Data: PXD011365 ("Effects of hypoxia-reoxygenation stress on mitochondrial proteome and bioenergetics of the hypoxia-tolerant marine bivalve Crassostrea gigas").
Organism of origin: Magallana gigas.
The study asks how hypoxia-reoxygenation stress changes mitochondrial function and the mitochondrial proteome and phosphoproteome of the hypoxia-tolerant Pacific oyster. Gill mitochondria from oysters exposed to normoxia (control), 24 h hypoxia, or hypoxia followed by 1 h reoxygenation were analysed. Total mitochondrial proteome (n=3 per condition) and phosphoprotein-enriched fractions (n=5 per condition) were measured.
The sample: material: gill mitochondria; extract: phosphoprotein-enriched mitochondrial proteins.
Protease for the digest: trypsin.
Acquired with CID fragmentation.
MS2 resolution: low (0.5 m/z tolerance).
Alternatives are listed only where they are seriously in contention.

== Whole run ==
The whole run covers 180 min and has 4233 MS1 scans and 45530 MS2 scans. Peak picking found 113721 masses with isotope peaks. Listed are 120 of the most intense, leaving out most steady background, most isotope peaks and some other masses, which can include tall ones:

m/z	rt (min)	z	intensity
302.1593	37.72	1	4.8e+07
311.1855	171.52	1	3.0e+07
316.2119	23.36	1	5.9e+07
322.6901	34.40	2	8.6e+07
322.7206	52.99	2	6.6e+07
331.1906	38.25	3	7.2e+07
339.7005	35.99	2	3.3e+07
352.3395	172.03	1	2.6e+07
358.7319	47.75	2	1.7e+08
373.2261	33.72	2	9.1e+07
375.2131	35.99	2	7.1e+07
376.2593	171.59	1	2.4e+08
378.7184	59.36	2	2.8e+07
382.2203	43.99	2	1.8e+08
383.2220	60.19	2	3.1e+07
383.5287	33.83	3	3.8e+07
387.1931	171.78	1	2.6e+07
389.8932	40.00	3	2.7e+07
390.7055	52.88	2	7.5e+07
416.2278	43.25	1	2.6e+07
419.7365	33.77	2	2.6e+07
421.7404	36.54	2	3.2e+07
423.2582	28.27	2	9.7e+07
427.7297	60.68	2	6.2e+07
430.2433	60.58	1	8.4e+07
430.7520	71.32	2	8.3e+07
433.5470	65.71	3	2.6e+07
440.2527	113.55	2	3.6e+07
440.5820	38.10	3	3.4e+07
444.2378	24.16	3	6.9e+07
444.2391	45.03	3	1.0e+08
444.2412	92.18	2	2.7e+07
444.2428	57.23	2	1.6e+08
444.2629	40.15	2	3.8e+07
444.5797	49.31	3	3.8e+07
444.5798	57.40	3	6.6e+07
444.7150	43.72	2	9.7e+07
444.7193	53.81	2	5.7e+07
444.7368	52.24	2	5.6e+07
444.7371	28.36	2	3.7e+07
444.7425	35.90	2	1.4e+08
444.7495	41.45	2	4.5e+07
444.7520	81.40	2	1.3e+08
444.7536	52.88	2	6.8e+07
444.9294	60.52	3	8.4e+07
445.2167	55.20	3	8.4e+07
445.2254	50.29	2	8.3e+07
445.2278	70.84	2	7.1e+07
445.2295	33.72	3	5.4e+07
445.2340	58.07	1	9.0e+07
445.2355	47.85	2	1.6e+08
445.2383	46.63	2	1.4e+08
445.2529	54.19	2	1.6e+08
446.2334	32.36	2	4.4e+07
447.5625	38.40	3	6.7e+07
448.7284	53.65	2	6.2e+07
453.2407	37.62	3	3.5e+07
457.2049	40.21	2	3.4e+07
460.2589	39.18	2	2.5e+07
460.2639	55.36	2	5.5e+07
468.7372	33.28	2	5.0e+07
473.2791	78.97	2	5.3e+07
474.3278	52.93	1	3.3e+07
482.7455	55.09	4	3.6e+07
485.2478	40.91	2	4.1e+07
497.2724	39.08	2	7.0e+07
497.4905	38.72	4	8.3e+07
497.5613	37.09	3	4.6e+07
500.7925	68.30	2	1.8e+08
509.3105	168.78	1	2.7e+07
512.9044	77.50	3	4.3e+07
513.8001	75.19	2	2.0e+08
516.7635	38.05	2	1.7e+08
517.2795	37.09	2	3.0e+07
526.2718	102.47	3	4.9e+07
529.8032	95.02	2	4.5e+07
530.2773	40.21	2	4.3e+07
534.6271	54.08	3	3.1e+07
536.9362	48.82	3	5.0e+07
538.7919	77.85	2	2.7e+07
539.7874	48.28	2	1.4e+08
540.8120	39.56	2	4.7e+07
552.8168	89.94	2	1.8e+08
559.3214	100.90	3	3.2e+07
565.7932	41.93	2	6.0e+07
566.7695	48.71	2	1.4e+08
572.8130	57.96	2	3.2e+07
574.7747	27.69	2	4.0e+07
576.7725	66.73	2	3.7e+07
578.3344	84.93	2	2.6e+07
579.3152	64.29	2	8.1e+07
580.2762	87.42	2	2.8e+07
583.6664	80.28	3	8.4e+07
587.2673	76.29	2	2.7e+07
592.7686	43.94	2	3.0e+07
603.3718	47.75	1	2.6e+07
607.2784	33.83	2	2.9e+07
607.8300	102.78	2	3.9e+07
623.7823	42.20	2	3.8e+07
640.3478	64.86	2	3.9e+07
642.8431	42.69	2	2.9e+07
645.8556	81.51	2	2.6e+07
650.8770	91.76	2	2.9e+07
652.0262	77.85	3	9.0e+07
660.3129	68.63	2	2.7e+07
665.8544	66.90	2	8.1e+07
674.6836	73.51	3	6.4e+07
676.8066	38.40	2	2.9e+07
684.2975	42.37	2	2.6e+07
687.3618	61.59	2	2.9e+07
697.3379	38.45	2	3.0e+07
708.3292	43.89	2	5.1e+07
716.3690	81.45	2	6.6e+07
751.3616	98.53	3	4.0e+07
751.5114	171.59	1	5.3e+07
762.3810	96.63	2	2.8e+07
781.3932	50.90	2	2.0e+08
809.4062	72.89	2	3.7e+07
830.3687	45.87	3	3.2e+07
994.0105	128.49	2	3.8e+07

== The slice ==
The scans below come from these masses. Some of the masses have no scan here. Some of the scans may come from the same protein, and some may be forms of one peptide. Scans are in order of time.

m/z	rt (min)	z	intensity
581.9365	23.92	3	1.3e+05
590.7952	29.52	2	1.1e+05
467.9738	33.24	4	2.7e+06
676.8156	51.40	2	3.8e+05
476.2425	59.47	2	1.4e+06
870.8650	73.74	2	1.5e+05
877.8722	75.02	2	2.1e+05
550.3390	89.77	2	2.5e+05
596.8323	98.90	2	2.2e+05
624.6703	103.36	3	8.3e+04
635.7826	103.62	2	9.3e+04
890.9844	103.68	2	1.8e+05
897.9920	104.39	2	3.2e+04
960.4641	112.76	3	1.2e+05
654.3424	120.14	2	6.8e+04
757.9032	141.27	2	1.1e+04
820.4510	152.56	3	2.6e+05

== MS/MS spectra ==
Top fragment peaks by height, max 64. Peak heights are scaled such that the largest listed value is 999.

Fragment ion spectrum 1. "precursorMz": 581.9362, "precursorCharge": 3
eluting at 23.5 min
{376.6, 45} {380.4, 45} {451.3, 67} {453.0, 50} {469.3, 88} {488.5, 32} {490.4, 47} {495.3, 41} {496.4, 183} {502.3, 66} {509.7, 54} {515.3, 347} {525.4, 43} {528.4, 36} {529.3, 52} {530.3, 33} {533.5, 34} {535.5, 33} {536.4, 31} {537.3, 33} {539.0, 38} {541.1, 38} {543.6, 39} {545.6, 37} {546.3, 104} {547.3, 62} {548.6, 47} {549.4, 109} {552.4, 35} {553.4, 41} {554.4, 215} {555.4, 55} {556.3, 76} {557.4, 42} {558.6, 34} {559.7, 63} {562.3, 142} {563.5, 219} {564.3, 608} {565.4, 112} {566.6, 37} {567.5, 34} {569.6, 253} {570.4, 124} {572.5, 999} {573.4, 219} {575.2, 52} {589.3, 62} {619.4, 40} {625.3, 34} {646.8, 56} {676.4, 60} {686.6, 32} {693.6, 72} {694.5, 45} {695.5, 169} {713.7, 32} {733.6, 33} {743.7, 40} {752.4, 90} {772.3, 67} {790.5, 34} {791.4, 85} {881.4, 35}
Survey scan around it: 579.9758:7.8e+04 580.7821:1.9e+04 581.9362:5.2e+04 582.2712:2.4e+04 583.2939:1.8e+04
Ions assigned:
515.3 y14+++
554.4 y9++
562.3 b6-H2O
695.5 y12++
752.4 y6
881.4 y7
Peptide matches:
  EAGPPQGPEEPQQDHK, 0.90
From: Mitochondria-eating protein C-terminal domain-containing protein (A0A8W8KIX6, Magallana gigas)

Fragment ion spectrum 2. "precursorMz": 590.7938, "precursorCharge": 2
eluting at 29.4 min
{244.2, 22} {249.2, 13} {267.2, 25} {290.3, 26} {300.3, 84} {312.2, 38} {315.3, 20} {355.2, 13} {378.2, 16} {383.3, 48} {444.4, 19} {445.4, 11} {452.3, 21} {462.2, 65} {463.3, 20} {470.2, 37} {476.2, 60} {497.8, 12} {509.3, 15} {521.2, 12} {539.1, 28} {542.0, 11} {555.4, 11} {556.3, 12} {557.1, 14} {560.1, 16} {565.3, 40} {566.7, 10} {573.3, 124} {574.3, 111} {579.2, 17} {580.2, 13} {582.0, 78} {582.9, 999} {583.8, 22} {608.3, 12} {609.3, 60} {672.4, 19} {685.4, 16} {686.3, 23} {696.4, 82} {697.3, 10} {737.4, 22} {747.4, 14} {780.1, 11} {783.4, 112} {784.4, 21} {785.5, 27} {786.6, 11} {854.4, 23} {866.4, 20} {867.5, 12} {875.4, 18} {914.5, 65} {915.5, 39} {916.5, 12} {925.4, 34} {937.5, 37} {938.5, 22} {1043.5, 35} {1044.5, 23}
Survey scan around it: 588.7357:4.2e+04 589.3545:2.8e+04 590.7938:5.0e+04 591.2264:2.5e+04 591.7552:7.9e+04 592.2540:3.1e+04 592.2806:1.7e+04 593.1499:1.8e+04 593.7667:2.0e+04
Ions assigned:
244.2 y2
267.2 b2
315.3 y3
573.3 y5
608.3 b5
737.4 b6
785.5 y7
786.6 y7 isotope
866.4 b7
867.5 b7 isotope
914.5 y8
915.5 y8 isotope
937.5 b8
938.5 b8 isotope
1043.5 y9
1044.5 y9 isotope
Peptide matches:
  HEELVEEAPK, 0.99
From: Protein XRP2 (CGI_10009165, K1Q9K5, Magallana gigas)

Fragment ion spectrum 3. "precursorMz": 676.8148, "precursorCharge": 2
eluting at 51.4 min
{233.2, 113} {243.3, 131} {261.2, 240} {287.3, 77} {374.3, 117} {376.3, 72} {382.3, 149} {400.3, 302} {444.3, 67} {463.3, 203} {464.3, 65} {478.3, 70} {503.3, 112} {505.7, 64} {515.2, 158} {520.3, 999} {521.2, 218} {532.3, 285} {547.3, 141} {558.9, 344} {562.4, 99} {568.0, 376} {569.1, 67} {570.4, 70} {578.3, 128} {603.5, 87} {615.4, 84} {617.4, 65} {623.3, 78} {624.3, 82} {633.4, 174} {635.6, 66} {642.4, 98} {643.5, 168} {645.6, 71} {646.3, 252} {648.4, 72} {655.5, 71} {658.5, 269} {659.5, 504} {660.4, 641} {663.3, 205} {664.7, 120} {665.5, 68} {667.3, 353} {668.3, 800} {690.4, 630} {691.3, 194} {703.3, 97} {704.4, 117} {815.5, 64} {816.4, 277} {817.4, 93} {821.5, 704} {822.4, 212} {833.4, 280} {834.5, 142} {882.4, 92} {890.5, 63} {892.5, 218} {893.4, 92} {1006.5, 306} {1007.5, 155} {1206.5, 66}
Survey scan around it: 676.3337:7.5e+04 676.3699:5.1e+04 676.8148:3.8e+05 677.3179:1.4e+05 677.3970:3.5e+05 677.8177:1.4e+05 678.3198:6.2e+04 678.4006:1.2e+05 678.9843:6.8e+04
Ions assigned:
376.3 y3
444.3 b4-NH3
463.3 y4
464.3 y4 isotope
503.3 y5-NH3
515.2 b5-NH3
520.3 y5
521.2 y5 isotope
532.3 b5
558.9 y11-H2O++
568.0 y11++
603.5 y12++
633.4 y6
646.3 b6-NH3
663.3 b6
667.3 p-H2O++
690.4 y7
691.3 y7 isotope
703.3 b7-NH3
815.5 b8-H2O
816.4 b8-NH3
817.4 b8-NH3 isotope
821.5 y8
822.4 y8 isotope
833.4 b8
834.5 b8 isotope
890.5 b9
892.5 y9
893.4 y9 isotope
1006.5 y10
1007.5 y10 isotope
1206.5 b12
Peptide matches:
  FAQNAMGIGSNDK, 0.99
From: ENTH domain-containing protein (A0A8W8LTC0, Magallana gigas)

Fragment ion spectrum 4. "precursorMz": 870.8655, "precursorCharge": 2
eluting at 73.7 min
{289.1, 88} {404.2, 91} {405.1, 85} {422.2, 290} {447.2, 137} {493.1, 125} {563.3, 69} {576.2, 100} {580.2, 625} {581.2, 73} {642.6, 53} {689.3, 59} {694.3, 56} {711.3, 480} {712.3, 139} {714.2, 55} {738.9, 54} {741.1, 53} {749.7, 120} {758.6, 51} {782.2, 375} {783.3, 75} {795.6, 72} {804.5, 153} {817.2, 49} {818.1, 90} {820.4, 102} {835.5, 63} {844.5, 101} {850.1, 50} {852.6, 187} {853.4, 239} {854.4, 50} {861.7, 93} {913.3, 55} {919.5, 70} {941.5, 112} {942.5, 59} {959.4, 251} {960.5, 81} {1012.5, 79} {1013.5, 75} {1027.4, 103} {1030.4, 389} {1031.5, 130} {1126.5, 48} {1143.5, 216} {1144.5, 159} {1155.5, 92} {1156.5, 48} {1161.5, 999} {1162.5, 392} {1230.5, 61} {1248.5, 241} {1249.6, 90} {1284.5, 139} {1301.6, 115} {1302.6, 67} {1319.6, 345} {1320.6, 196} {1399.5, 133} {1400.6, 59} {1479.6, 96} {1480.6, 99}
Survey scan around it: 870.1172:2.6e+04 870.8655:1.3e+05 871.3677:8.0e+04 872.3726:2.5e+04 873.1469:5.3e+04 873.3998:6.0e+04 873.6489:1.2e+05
Ions assigned:
422.2 y3
493.1 y4
563.3 y5-NH3
580.2 y5
581.2 y5 isotope
694.3 y6-NH3
711.3 y6
712.3 y6 isotope
749.7 y13++
782.2 y7
783.3 y7 isotope
804.5 b14++
861.7 p-H2O++
913.3 y8
941.5 b8-H2O
959.4 b8
960.5 b8 isotope
1012.5 b9-H2O
1027.4 y9
1030.4 b9
1031.5 b9 isotope
1143.5 b10-H2O
1155.5 y10
1156.5 y10 isotope
1161.5 b10
1162.5 b10 isotope
1230.5 b11-H2O
1248.5 b11
1249.6 b11 isotope
1284.5 y11
1301.6 b12-H2O
1319.6 b12
1320.6 b12 isotope
1399.5 y12
1400.6 y12 isotope
1479.6 b13
1480.6 y13-H2O
Peptide matches:
  ELVDEKNMAMSAC[Carbamidomethyl]QD, 0.99
From: Malate dehydrogenase (CGI_10015642, K1PU26, Magallana gigas)

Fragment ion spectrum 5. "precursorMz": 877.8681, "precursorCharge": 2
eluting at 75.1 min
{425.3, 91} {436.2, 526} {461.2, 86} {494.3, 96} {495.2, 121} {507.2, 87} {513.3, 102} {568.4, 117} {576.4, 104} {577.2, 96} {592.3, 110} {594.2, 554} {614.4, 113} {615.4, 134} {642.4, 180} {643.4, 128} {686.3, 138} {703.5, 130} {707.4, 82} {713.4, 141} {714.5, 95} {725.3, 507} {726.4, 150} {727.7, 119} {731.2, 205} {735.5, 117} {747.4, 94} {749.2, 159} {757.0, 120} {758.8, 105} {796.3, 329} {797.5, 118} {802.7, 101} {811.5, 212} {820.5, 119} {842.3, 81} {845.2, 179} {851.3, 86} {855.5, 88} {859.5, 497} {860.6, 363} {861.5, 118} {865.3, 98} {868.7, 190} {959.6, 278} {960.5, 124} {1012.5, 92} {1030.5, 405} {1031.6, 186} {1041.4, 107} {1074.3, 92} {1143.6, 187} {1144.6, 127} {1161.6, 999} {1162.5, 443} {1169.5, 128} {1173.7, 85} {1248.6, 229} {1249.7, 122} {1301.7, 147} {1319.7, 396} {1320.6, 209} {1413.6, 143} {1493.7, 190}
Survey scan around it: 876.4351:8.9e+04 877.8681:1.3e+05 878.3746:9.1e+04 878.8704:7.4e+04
Against scan 4, the neutral mass is about 14.01 Da heavier. Shared peaks include scan 4's b8, b9, b10, b11 and b12. Moved by the same mass: that scan's b13 to 1493.7, y3 to 436.2, y4 to 507.2, y5 to 594.2, y6 to 725.3.
Ions assigned:
436.2 y3
507.2 y4
568.4 b5-H2O
594.2 y5
707.4 y12++ or y6-H2O
725.3 y6
726.4 y6 isotope
757.0 y13++
796.3 y7
797.5 y7 isotope
811.5 b14++ or b7-NH3
959.6 b8
960.5 b8 isotope
1012.5 b9-H2O
1030.5 b9
1031.6 b9 isotope
1041.4 y9
1143.6 b10-H2O
1161.6 b10
1162.5 b10 isotope
1169.5 y10
1248.6 b11
1249.7 b11 isotope
1301.7 b12-H2O
1319.7 b12
1320.6 b12 isotope
1413.6 y12
1493.7 b13
Peptide matches:
  ELVDEKNMAMSAC[Propionamide]QD, 0.90
From: Malate dehydrogenase (CGI_10015642, K1PU26, Magallana gigas)

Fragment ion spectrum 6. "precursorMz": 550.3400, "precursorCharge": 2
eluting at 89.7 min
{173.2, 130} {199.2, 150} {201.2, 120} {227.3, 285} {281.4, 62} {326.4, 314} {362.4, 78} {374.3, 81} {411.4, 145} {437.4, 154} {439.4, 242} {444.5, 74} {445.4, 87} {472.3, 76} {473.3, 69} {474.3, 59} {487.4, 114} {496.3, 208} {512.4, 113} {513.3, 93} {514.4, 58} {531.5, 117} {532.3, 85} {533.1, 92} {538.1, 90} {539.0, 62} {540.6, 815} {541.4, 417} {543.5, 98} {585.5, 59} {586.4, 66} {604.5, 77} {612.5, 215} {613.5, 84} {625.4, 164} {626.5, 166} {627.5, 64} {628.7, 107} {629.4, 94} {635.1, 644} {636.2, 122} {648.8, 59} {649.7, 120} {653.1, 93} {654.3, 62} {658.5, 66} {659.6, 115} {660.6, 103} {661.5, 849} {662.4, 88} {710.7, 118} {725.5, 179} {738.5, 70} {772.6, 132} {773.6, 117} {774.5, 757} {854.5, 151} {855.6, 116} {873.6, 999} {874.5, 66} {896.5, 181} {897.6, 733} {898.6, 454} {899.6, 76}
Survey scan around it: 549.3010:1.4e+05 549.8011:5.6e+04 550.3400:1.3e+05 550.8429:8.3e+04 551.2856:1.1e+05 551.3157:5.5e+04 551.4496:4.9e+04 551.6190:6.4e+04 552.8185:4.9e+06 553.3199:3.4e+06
Ions assigned:
199.2 a2
227.3 b2
326.4 b3
362.4 y4
411.4 a4
437.4 y9++
439.4 b4
496.3 b5
586.4 y6-H2O
604.5 y6
625.4 b6
661.5 y7
662.4 y7 isotope
738.5 b7
774.5 y8
873.6 y9
874.5 y9 isotope
896.5 b9
Peptide matches:
  ILVIGELGTGK, 0.99
From: Ras-related protein Rab (A0A8W8NRH1, Magallana gigas)

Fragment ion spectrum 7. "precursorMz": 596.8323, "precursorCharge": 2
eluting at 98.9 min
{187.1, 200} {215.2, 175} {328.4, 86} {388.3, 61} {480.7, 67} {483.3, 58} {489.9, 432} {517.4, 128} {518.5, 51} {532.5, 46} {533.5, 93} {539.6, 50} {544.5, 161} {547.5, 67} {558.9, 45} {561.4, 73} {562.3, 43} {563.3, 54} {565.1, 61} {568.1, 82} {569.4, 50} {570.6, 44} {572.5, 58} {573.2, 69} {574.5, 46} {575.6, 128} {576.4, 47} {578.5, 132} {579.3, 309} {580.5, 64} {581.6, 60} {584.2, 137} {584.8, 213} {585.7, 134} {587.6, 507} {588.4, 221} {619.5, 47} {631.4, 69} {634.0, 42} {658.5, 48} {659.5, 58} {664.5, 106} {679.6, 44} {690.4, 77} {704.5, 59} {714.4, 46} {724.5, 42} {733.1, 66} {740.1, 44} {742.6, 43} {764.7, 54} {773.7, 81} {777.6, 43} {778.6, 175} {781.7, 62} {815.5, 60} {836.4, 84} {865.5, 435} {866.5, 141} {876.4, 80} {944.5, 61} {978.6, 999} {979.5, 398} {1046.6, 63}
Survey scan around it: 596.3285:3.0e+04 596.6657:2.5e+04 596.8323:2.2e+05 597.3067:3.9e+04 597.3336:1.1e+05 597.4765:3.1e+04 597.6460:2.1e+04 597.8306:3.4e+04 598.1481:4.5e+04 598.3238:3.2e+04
Ions assigned:
187.1 a2
215.2 b2
328.4 b3
388.3 y3
489.9 y8++
517.4 y4
518.5 y4 isotope
587.6 p-H2O++
658.5 b6-H2O
664.5 y5
778.6 y6
865.5 y7
866.5 y7 isotope
978.6 y8
979.5 y8 isotope
1046.6 b9
Peptide matches:
  TILSNFEQLK, 0.99
From: STING ligand-binding domain-containing protein (A0A8W8IM45, Magallana gigas)

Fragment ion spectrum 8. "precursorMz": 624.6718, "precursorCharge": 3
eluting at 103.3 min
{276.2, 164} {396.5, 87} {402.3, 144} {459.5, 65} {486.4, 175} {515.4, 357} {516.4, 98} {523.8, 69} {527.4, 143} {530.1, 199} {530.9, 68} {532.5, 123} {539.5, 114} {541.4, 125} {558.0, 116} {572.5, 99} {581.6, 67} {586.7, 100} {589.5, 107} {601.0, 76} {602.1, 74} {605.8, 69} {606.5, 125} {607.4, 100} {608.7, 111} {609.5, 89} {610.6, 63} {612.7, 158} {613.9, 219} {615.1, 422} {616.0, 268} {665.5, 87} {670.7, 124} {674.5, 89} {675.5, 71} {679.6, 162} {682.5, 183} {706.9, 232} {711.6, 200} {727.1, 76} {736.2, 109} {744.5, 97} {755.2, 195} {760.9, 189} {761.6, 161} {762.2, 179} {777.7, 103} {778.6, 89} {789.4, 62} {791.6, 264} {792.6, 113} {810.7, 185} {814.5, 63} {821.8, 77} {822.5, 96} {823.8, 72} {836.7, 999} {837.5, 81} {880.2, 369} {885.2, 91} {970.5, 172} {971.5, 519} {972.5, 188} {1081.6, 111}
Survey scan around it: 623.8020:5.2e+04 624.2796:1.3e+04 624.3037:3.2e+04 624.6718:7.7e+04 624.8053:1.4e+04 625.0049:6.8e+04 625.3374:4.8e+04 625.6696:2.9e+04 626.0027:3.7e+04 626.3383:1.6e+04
Ions assigned:
396.5 y6++
402.3 y3
515.4 y4
516.4 y4 isotope
530.1 y9++
532.5 b10-H2O++
541.4 b10++
613.9 b11-H2O++
679.6 b12++
711.6 y12++
727.1 b13-H2O++
736.2 b13++
755.2 y13++
791.6 y6
792.6 y6 isotope
814.5 b7
836.7 y14++
880.2 y15++
1081.6 b10
Peptide matches:
  ISYSPHEPGIYILNLR, 0.99
From: Filamin-A (A0A8W8J418, Magallana gigas)

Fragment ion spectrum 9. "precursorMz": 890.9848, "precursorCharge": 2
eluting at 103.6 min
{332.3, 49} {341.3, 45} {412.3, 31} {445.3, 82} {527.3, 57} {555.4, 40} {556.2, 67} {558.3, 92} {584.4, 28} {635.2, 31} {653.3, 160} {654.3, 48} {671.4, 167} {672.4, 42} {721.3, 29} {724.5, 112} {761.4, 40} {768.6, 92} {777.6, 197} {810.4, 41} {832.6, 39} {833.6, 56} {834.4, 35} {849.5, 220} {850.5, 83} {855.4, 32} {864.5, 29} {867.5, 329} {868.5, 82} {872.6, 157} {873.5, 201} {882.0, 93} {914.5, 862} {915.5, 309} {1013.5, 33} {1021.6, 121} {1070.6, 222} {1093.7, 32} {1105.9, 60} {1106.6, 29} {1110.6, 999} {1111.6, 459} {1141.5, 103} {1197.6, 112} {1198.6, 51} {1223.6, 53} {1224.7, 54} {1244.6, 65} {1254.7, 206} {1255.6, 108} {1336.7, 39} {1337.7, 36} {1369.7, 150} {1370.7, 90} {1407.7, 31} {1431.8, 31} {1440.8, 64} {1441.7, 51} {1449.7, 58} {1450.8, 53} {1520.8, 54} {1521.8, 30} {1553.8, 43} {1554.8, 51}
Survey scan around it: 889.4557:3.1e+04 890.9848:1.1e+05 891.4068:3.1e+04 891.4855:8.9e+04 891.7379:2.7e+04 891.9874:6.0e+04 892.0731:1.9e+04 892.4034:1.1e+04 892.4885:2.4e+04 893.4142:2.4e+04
Ions assigned:
332.3 y3
341.3 b3
412.3 b4
445.3 y4
527.3 b5
558.3 y5
584.4 b6
653.3 b7-H2O
671.4 b7
672.4 b7 isotope
768.6 y15-H2O++
777.6 y15++
849.5 b9-H2O
867.5 b9
868.5 b9 isotope
882.0 p-H2O++
914.5 y8
915.5 y8 isotope
1013.5 y9
1093.7 y10-NH3
1106.6 b11-H2O
1110.6 y10
1111.6 y10 isotope
1197.6 y11
1198.6 y11 isotope
1223.6 b12
1254.7 y12
1255.6 y12 isotope
1336.7 b13
1337.7 b13 isotope
1369.7 y13
1370.7 y13 isotope
1431.8 b14-H2O
1440.8 y14
1441.7 y14 isotope
1449.7 b14
1450.8 b14 isotope
1520.8 b15
1521.8 b15 isotope
1553.8 y15
1554.8 y15 isotope
Peptide matches:
  VQLADGSPVPC[Carbamidomethyl]VLLANK, 0.99
From: Ras-related protein Rab (A0A8W8NRH1, Magallana gigas)

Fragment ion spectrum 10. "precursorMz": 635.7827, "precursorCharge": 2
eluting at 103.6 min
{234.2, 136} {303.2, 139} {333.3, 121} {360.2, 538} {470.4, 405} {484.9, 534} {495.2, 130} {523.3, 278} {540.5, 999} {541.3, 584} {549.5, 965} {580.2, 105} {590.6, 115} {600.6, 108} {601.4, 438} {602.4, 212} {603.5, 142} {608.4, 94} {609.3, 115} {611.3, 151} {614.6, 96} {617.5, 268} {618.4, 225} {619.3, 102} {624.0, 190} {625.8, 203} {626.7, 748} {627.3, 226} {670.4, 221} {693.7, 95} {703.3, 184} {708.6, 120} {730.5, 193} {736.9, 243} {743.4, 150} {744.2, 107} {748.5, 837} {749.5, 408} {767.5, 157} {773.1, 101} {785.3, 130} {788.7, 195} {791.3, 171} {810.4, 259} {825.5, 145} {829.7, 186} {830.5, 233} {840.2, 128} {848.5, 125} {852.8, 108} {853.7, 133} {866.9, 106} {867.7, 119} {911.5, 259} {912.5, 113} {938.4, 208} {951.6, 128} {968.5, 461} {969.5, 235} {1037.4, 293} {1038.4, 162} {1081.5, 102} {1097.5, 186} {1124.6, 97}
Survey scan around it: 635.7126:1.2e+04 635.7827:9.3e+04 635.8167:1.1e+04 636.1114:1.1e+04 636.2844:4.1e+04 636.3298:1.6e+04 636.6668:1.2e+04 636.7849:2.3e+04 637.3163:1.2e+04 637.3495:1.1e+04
Ions assigned:
234.2 y2
303.2 b2
333.3 y3
360.2 b3
470.4 y4
484.9 y8++
495.2 a4
523.3 b4
540.5 y9-H2O++
549.5 y9++
601.4 y5
602.4 y5 isotope
626.7 p-H2O++
670.4 b5
730.5 y6-H2O
748.5 y6
749.5 y6 isotope
911.5 y7
912.5 y7 isotope
938.4 b7
951.6 y8-NH3
968.5 y8
969.5 y8 isotope
1037.4 b8
1038.4 b8 isotope
1097.5 y9
1124.6 b9
Peptide matches:
  [Acetyl]-MEGYFMHVSK, 0.99
From: Aquaporin-1 (A0A8W8NQH1, Magallana gigas)

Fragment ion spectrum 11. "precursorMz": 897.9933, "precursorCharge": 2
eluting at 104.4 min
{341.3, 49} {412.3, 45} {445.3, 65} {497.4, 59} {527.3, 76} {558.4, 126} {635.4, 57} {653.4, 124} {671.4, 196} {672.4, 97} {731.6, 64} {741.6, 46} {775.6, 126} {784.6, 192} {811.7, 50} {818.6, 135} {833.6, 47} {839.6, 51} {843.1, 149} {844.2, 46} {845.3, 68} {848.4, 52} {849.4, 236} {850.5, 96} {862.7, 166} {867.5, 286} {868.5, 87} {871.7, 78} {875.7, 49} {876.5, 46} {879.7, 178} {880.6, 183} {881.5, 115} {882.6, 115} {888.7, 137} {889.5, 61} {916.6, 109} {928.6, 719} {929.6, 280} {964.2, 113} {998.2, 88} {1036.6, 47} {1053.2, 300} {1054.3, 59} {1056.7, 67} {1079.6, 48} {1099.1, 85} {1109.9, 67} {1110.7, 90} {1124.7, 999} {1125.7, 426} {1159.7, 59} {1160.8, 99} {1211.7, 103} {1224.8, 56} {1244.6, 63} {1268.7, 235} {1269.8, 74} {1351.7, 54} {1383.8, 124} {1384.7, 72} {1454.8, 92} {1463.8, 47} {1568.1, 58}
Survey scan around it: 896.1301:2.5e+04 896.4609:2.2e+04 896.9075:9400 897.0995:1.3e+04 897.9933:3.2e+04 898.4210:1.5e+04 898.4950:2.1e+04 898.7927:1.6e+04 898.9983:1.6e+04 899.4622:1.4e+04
Relative to scan 9, the neutral mass is about 14.02 Da heavier. Recurring here: that scan's b3, b4, b5, b7, b9, y4 and y5. Moved by the same mass: scan 9's b14 to 1463.8, y8 to 928.6, y10 to 1124.7, y11 to 1211.7, y12 to 1268.7.
Ions assigned:
341.3 b3
412.3 b4
445.3 y4
527.3 b5
558.4 y5
653.4 b7-H2O
671.4 b7
672.4 b7 isotope
775.6 y15-H2O++
784.6 y15++
848.4 y16++
849.4 b9-H2O
850.5 b9-H2O isotope
867.5 b9
868.5 b9 isotope
928.6 y8
929.6 y8 isotope
1124.7 y10
1125.7 y10 isotope
1211.7 y11
1268.7 y12
1269.8 y12 isotope
1383.8 y13
1384.7 y13 isotope
1454.8 y14
1463.8 b14
Peptide matches:
  VQLADGSPVPC[Propionamide]VLLANK, 0.70
From: Ras-related protein Rab (A0A8W8NRH1, Magallana gigas), if the peptide is right

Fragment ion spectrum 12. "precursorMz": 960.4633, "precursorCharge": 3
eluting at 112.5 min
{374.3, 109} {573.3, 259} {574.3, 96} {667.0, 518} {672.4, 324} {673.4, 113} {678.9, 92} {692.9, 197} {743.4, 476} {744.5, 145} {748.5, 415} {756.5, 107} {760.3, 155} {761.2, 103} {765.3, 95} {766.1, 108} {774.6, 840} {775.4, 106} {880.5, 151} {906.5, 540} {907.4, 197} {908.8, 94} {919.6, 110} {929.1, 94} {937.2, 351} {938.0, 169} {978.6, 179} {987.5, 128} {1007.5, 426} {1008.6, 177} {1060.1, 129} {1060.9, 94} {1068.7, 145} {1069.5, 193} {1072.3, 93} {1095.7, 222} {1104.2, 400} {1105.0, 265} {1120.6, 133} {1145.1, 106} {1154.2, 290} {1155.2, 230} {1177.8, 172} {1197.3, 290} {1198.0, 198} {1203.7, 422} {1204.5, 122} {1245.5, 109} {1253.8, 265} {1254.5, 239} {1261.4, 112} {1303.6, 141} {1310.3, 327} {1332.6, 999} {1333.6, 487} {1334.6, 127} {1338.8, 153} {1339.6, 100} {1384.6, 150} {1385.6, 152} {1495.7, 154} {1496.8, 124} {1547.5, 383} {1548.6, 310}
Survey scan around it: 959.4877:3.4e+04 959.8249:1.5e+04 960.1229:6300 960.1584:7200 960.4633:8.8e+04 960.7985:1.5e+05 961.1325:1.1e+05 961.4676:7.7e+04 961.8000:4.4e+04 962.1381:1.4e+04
Ions assigned:
573.3 y6
574.3 y6 isotope
667.0 y13++
672.4 y7
692.9 b12++
743.4 y8
744.5 y8 isotope
748.5 y14++
765.3 b13-H2O++
774.6 b13++
880.5 b15++
906.5 y9 or y17++
937.2 b16++
978.6 b17-H2O++
987.5 b17++
1007.5 y10
1008.6 y10 isotope
1060.1 b18-H2O++
1104.2 y21++
1120.6 y11
1145.1 b20-H2O++
1154.2 b20++
1197.3 y22++
1203.7 b21++
1253.8 y23++
1303.6 y24++
1310.3 b23++
1332.6 y13
1333.6 y13 isotope
1338.8 b24++
1384.6 b12
1385.6 b12 isotope
1495.7 y14
1496.8 y14 isotope
Peptide matches:
  NC[Carbamidomethyl]VIWGNHSSTQYPDLTYAVVNVGGK, 0.99
From: Malate dehydrogenase (CGI_10015642, K1PU26, Magallana gigas)

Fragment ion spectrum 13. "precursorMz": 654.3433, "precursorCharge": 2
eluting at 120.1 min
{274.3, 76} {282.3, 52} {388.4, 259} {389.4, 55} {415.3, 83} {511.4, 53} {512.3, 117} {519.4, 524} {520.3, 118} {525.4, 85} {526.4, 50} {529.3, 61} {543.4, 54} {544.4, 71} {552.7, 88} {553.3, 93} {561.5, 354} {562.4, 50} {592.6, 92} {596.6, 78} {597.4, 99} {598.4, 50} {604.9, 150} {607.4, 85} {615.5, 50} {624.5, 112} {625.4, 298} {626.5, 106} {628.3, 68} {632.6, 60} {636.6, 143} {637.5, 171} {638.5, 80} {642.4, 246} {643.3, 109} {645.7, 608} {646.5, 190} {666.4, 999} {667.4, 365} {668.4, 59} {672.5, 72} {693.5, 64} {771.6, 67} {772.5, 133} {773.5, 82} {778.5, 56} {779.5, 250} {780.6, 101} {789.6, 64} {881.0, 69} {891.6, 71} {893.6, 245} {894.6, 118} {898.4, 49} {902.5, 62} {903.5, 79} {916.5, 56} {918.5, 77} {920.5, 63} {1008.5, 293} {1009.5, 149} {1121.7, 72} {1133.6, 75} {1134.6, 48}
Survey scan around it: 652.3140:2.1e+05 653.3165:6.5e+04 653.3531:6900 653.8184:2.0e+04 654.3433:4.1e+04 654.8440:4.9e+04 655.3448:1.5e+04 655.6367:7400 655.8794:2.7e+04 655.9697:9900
Ions assigned:
274.3 y2
282.3 b3-H2O
388.4 y3
389.4 y3 isotope
415.3 b4
511.4 b5-H2O
512.3 b5-NH3
519.4 y4
520.3 y4 isotope
529.3 b5
561.5 y9++
604.9 y10++
624.5 b6-H2O
625.4 b6-NH3
626.5 b6-NH3 isotope
642.4 b6
643.3 b6 isotope
645.7 p-H2O++
666.4 y5
667.4 y5 isotope
771.6 b7-H2O
772.5 b7-NH3
773.5 b7-NH3 isotope
779.5 y6
780.6 y6 isotope
789.6 b7
893.6 y7
894.6 y7 isotope
902.5 b8-H2O
903.5 b8-NH3
920.5 b8
1008.5 y8
1009.5 y8 isotope
1121.7 y9
1133.6 b10
1134.6 b10 isotope
Peptide matches:
  VSIDNLFMNVR, 0.99
From: Solute carrier family 12 member 9 (A0A8W8K0L9, Magallana gigas)

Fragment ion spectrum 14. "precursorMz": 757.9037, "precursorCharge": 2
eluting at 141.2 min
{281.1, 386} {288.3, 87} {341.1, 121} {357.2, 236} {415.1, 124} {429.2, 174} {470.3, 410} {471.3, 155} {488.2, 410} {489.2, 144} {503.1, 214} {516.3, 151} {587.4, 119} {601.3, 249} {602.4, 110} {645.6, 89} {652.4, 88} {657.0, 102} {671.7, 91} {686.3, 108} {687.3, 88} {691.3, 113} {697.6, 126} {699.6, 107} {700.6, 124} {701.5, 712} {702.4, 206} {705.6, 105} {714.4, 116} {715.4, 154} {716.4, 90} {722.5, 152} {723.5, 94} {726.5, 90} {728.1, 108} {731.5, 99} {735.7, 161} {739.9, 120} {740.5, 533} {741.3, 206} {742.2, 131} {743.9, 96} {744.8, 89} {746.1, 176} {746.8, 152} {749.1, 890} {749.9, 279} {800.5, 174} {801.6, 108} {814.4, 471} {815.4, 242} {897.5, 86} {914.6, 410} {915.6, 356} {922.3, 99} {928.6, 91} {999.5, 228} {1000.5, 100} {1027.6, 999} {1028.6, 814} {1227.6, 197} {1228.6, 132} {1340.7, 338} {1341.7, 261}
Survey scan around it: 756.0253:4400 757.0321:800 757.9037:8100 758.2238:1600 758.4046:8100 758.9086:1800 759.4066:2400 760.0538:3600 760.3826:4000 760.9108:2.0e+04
Ions assigned:
288.3 y2
357.2 b3-H2O
470.3 b4-H2O
488.2 b4
489.2 b4 isotope
516.3 y4
587.4 y5
601.3 b5
602.4 b5 isotope
701.5 y6
702.4 y6 isotope
715.4 b6
716.4 b6 isotope
749.1 p-H2O++
800.5 y7
801.6 y7 isotope
814.4 b7
815.4 b7 isotope
897.5 y8-NH3
914.6 y8
928.6 b8
999.5 b9
1000.5 b9 isotope
1027.6 y9
1028.6 y9 isotope
1227.6 b11 or y11
1340.7 b12
Peptide matches:
  [Acetyl]-MNSIINVNADLIR, 0.99
From: Ras-related protein Rab (A0A8W8NRH1, Magallana gigas)

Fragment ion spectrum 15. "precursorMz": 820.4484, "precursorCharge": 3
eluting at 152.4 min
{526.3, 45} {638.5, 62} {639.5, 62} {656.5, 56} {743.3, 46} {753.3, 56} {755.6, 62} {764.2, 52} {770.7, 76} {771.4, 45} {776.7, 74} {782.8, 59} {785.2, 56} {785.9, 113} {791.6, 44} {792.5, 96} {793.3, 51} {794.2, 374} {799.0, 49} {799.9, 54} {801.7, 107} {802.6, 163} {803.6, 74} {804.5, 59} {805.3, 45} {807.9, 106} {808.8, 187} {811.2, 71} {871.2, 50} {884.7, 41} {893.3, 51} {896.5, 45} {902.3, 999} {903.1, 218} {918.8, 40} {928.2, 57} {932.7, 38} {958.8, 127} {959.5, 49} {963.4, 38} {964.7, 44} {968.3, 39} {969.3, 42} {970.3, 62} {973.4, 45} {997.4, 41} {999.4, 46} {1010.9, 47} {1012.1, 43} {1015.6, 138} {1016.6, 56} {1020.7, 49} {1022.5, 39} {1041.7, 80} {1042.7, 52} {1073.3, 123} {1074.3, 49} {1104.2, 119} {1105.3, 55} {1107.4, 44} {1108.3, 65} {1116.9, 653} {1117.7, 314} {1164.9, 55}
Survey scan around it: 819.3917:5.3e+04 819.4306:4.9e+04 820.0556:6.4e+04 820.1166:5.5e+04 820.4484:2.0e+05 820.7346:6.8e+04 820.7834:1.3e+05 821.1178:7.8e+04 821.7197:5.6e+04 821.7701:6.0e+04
Ions assigned:
656.5 b6
802.6 b15++
902.3 y17++
958.8 y18++
1015.6 y19++
1073.3 y20++
1116.9 y21++
Peptide matches:
  LLSDNLPPTVFVHGLHPVTSTTL as its M+1 isotope, 0.98
From: Solute carrier family 12 member 9 (A0A8W8K0L9, Magallana gigas)

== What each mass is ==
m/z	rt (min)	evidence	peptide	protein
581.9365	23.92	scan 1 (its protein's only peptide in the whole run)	EAGPPQGPEEPQQDHK	Mitochondria-eating protein C-terminal domain-containing protein (A0A8W8KIX6) (rests on one peptide)
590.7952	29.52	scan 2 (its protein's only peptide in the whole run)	HEELVEEAPK	Protein XRP2 (K1Q9K5) (rests on one peptide)
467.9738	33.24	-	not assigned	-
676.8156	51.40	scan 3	FAQNAMGIGSNDK	ENTH domain-containing protein (A0A8W8LTC0)
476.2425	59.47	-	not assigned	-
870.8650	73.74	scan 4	ELVDEKNMAMSAC[Carbamidomethyl]QD	Malate dehydrogenase (K1PU26)
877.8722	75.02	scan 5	ELVDEKNMAMSAC[Propionamide]QD	Malate dehydrogenase (K1PU26)
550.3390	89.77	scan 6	ILVIGELGTGK	Ras-related protein Rab (A0A8W8NRH1)
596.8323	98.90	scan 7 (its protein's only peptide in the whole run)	TILSNFEQLK	STING ligand-binding domain-containing protein (A0A8W8IM45) (rests on one peptide)
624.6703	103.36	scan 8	ISYSPHEPGIYILNLR	Filamin-A (A0A8W8J418)
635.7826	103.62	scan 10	[Acetyl]-MEGYFMHVSK	Aquaporin-1 (A0A8W8NQH1)
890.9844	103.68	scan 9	VQLADGSPVPC[Carbamidomethyl]VLLANK	Ras-related protein Rab (A0A8W8NRH1)
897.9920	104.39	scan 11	VQLADGSPVPC[Propionamide]VLLANK (uncertain)	Ras-related protein Rab (A0A8W8NRH1), if the peptide is right
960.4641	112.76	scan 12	NC[Carbamidomethyl]VIWGNHSSTQYPDLTYAVVNVGGK	Malate dehydrogenase (K1PU26)
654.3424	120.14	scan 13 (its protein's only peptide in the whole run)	VSIDNLFMNVR	Solute carrier family 12 member 9 (A0A8W8K0L9) (rests on one peptide)
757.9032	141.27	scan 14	[Acetyl]-MNSIINVNADLIR	Ras-related protein Rab (A0A8W8NRH1)
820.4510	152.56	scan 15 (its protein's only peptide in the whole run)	LLSDNLPPTVFVHGLHPVTSTTL as its M+1 isotope	Solute carrier family 12 member 9 (A0A8W8K0L9) (rests on one peptide)

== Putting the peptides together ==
- Scans 4, 5 and 12: 2 peptides of Malate dehydrogenase (CGI_10015642, K1PU26, Magallana gigas). These scans cover residues 178-203 and 317-331 of its 331 residues.
- Scans 6, 9 and 14: 3 peptides of Ras-related protein Rab (A0A8W8NRH1, Magallana gigas). These scans cover residues 1-13, 27-37 and 127-143 of its 228 residues. Scan 11 may belong here too.
- Scans 13 and 15: 2 peptides of Solute carrier family 12 member 9 (A0A8W8K0L9, Magallana gigas). These scans cover residues 692-702 and 904-926 of its 926 residues.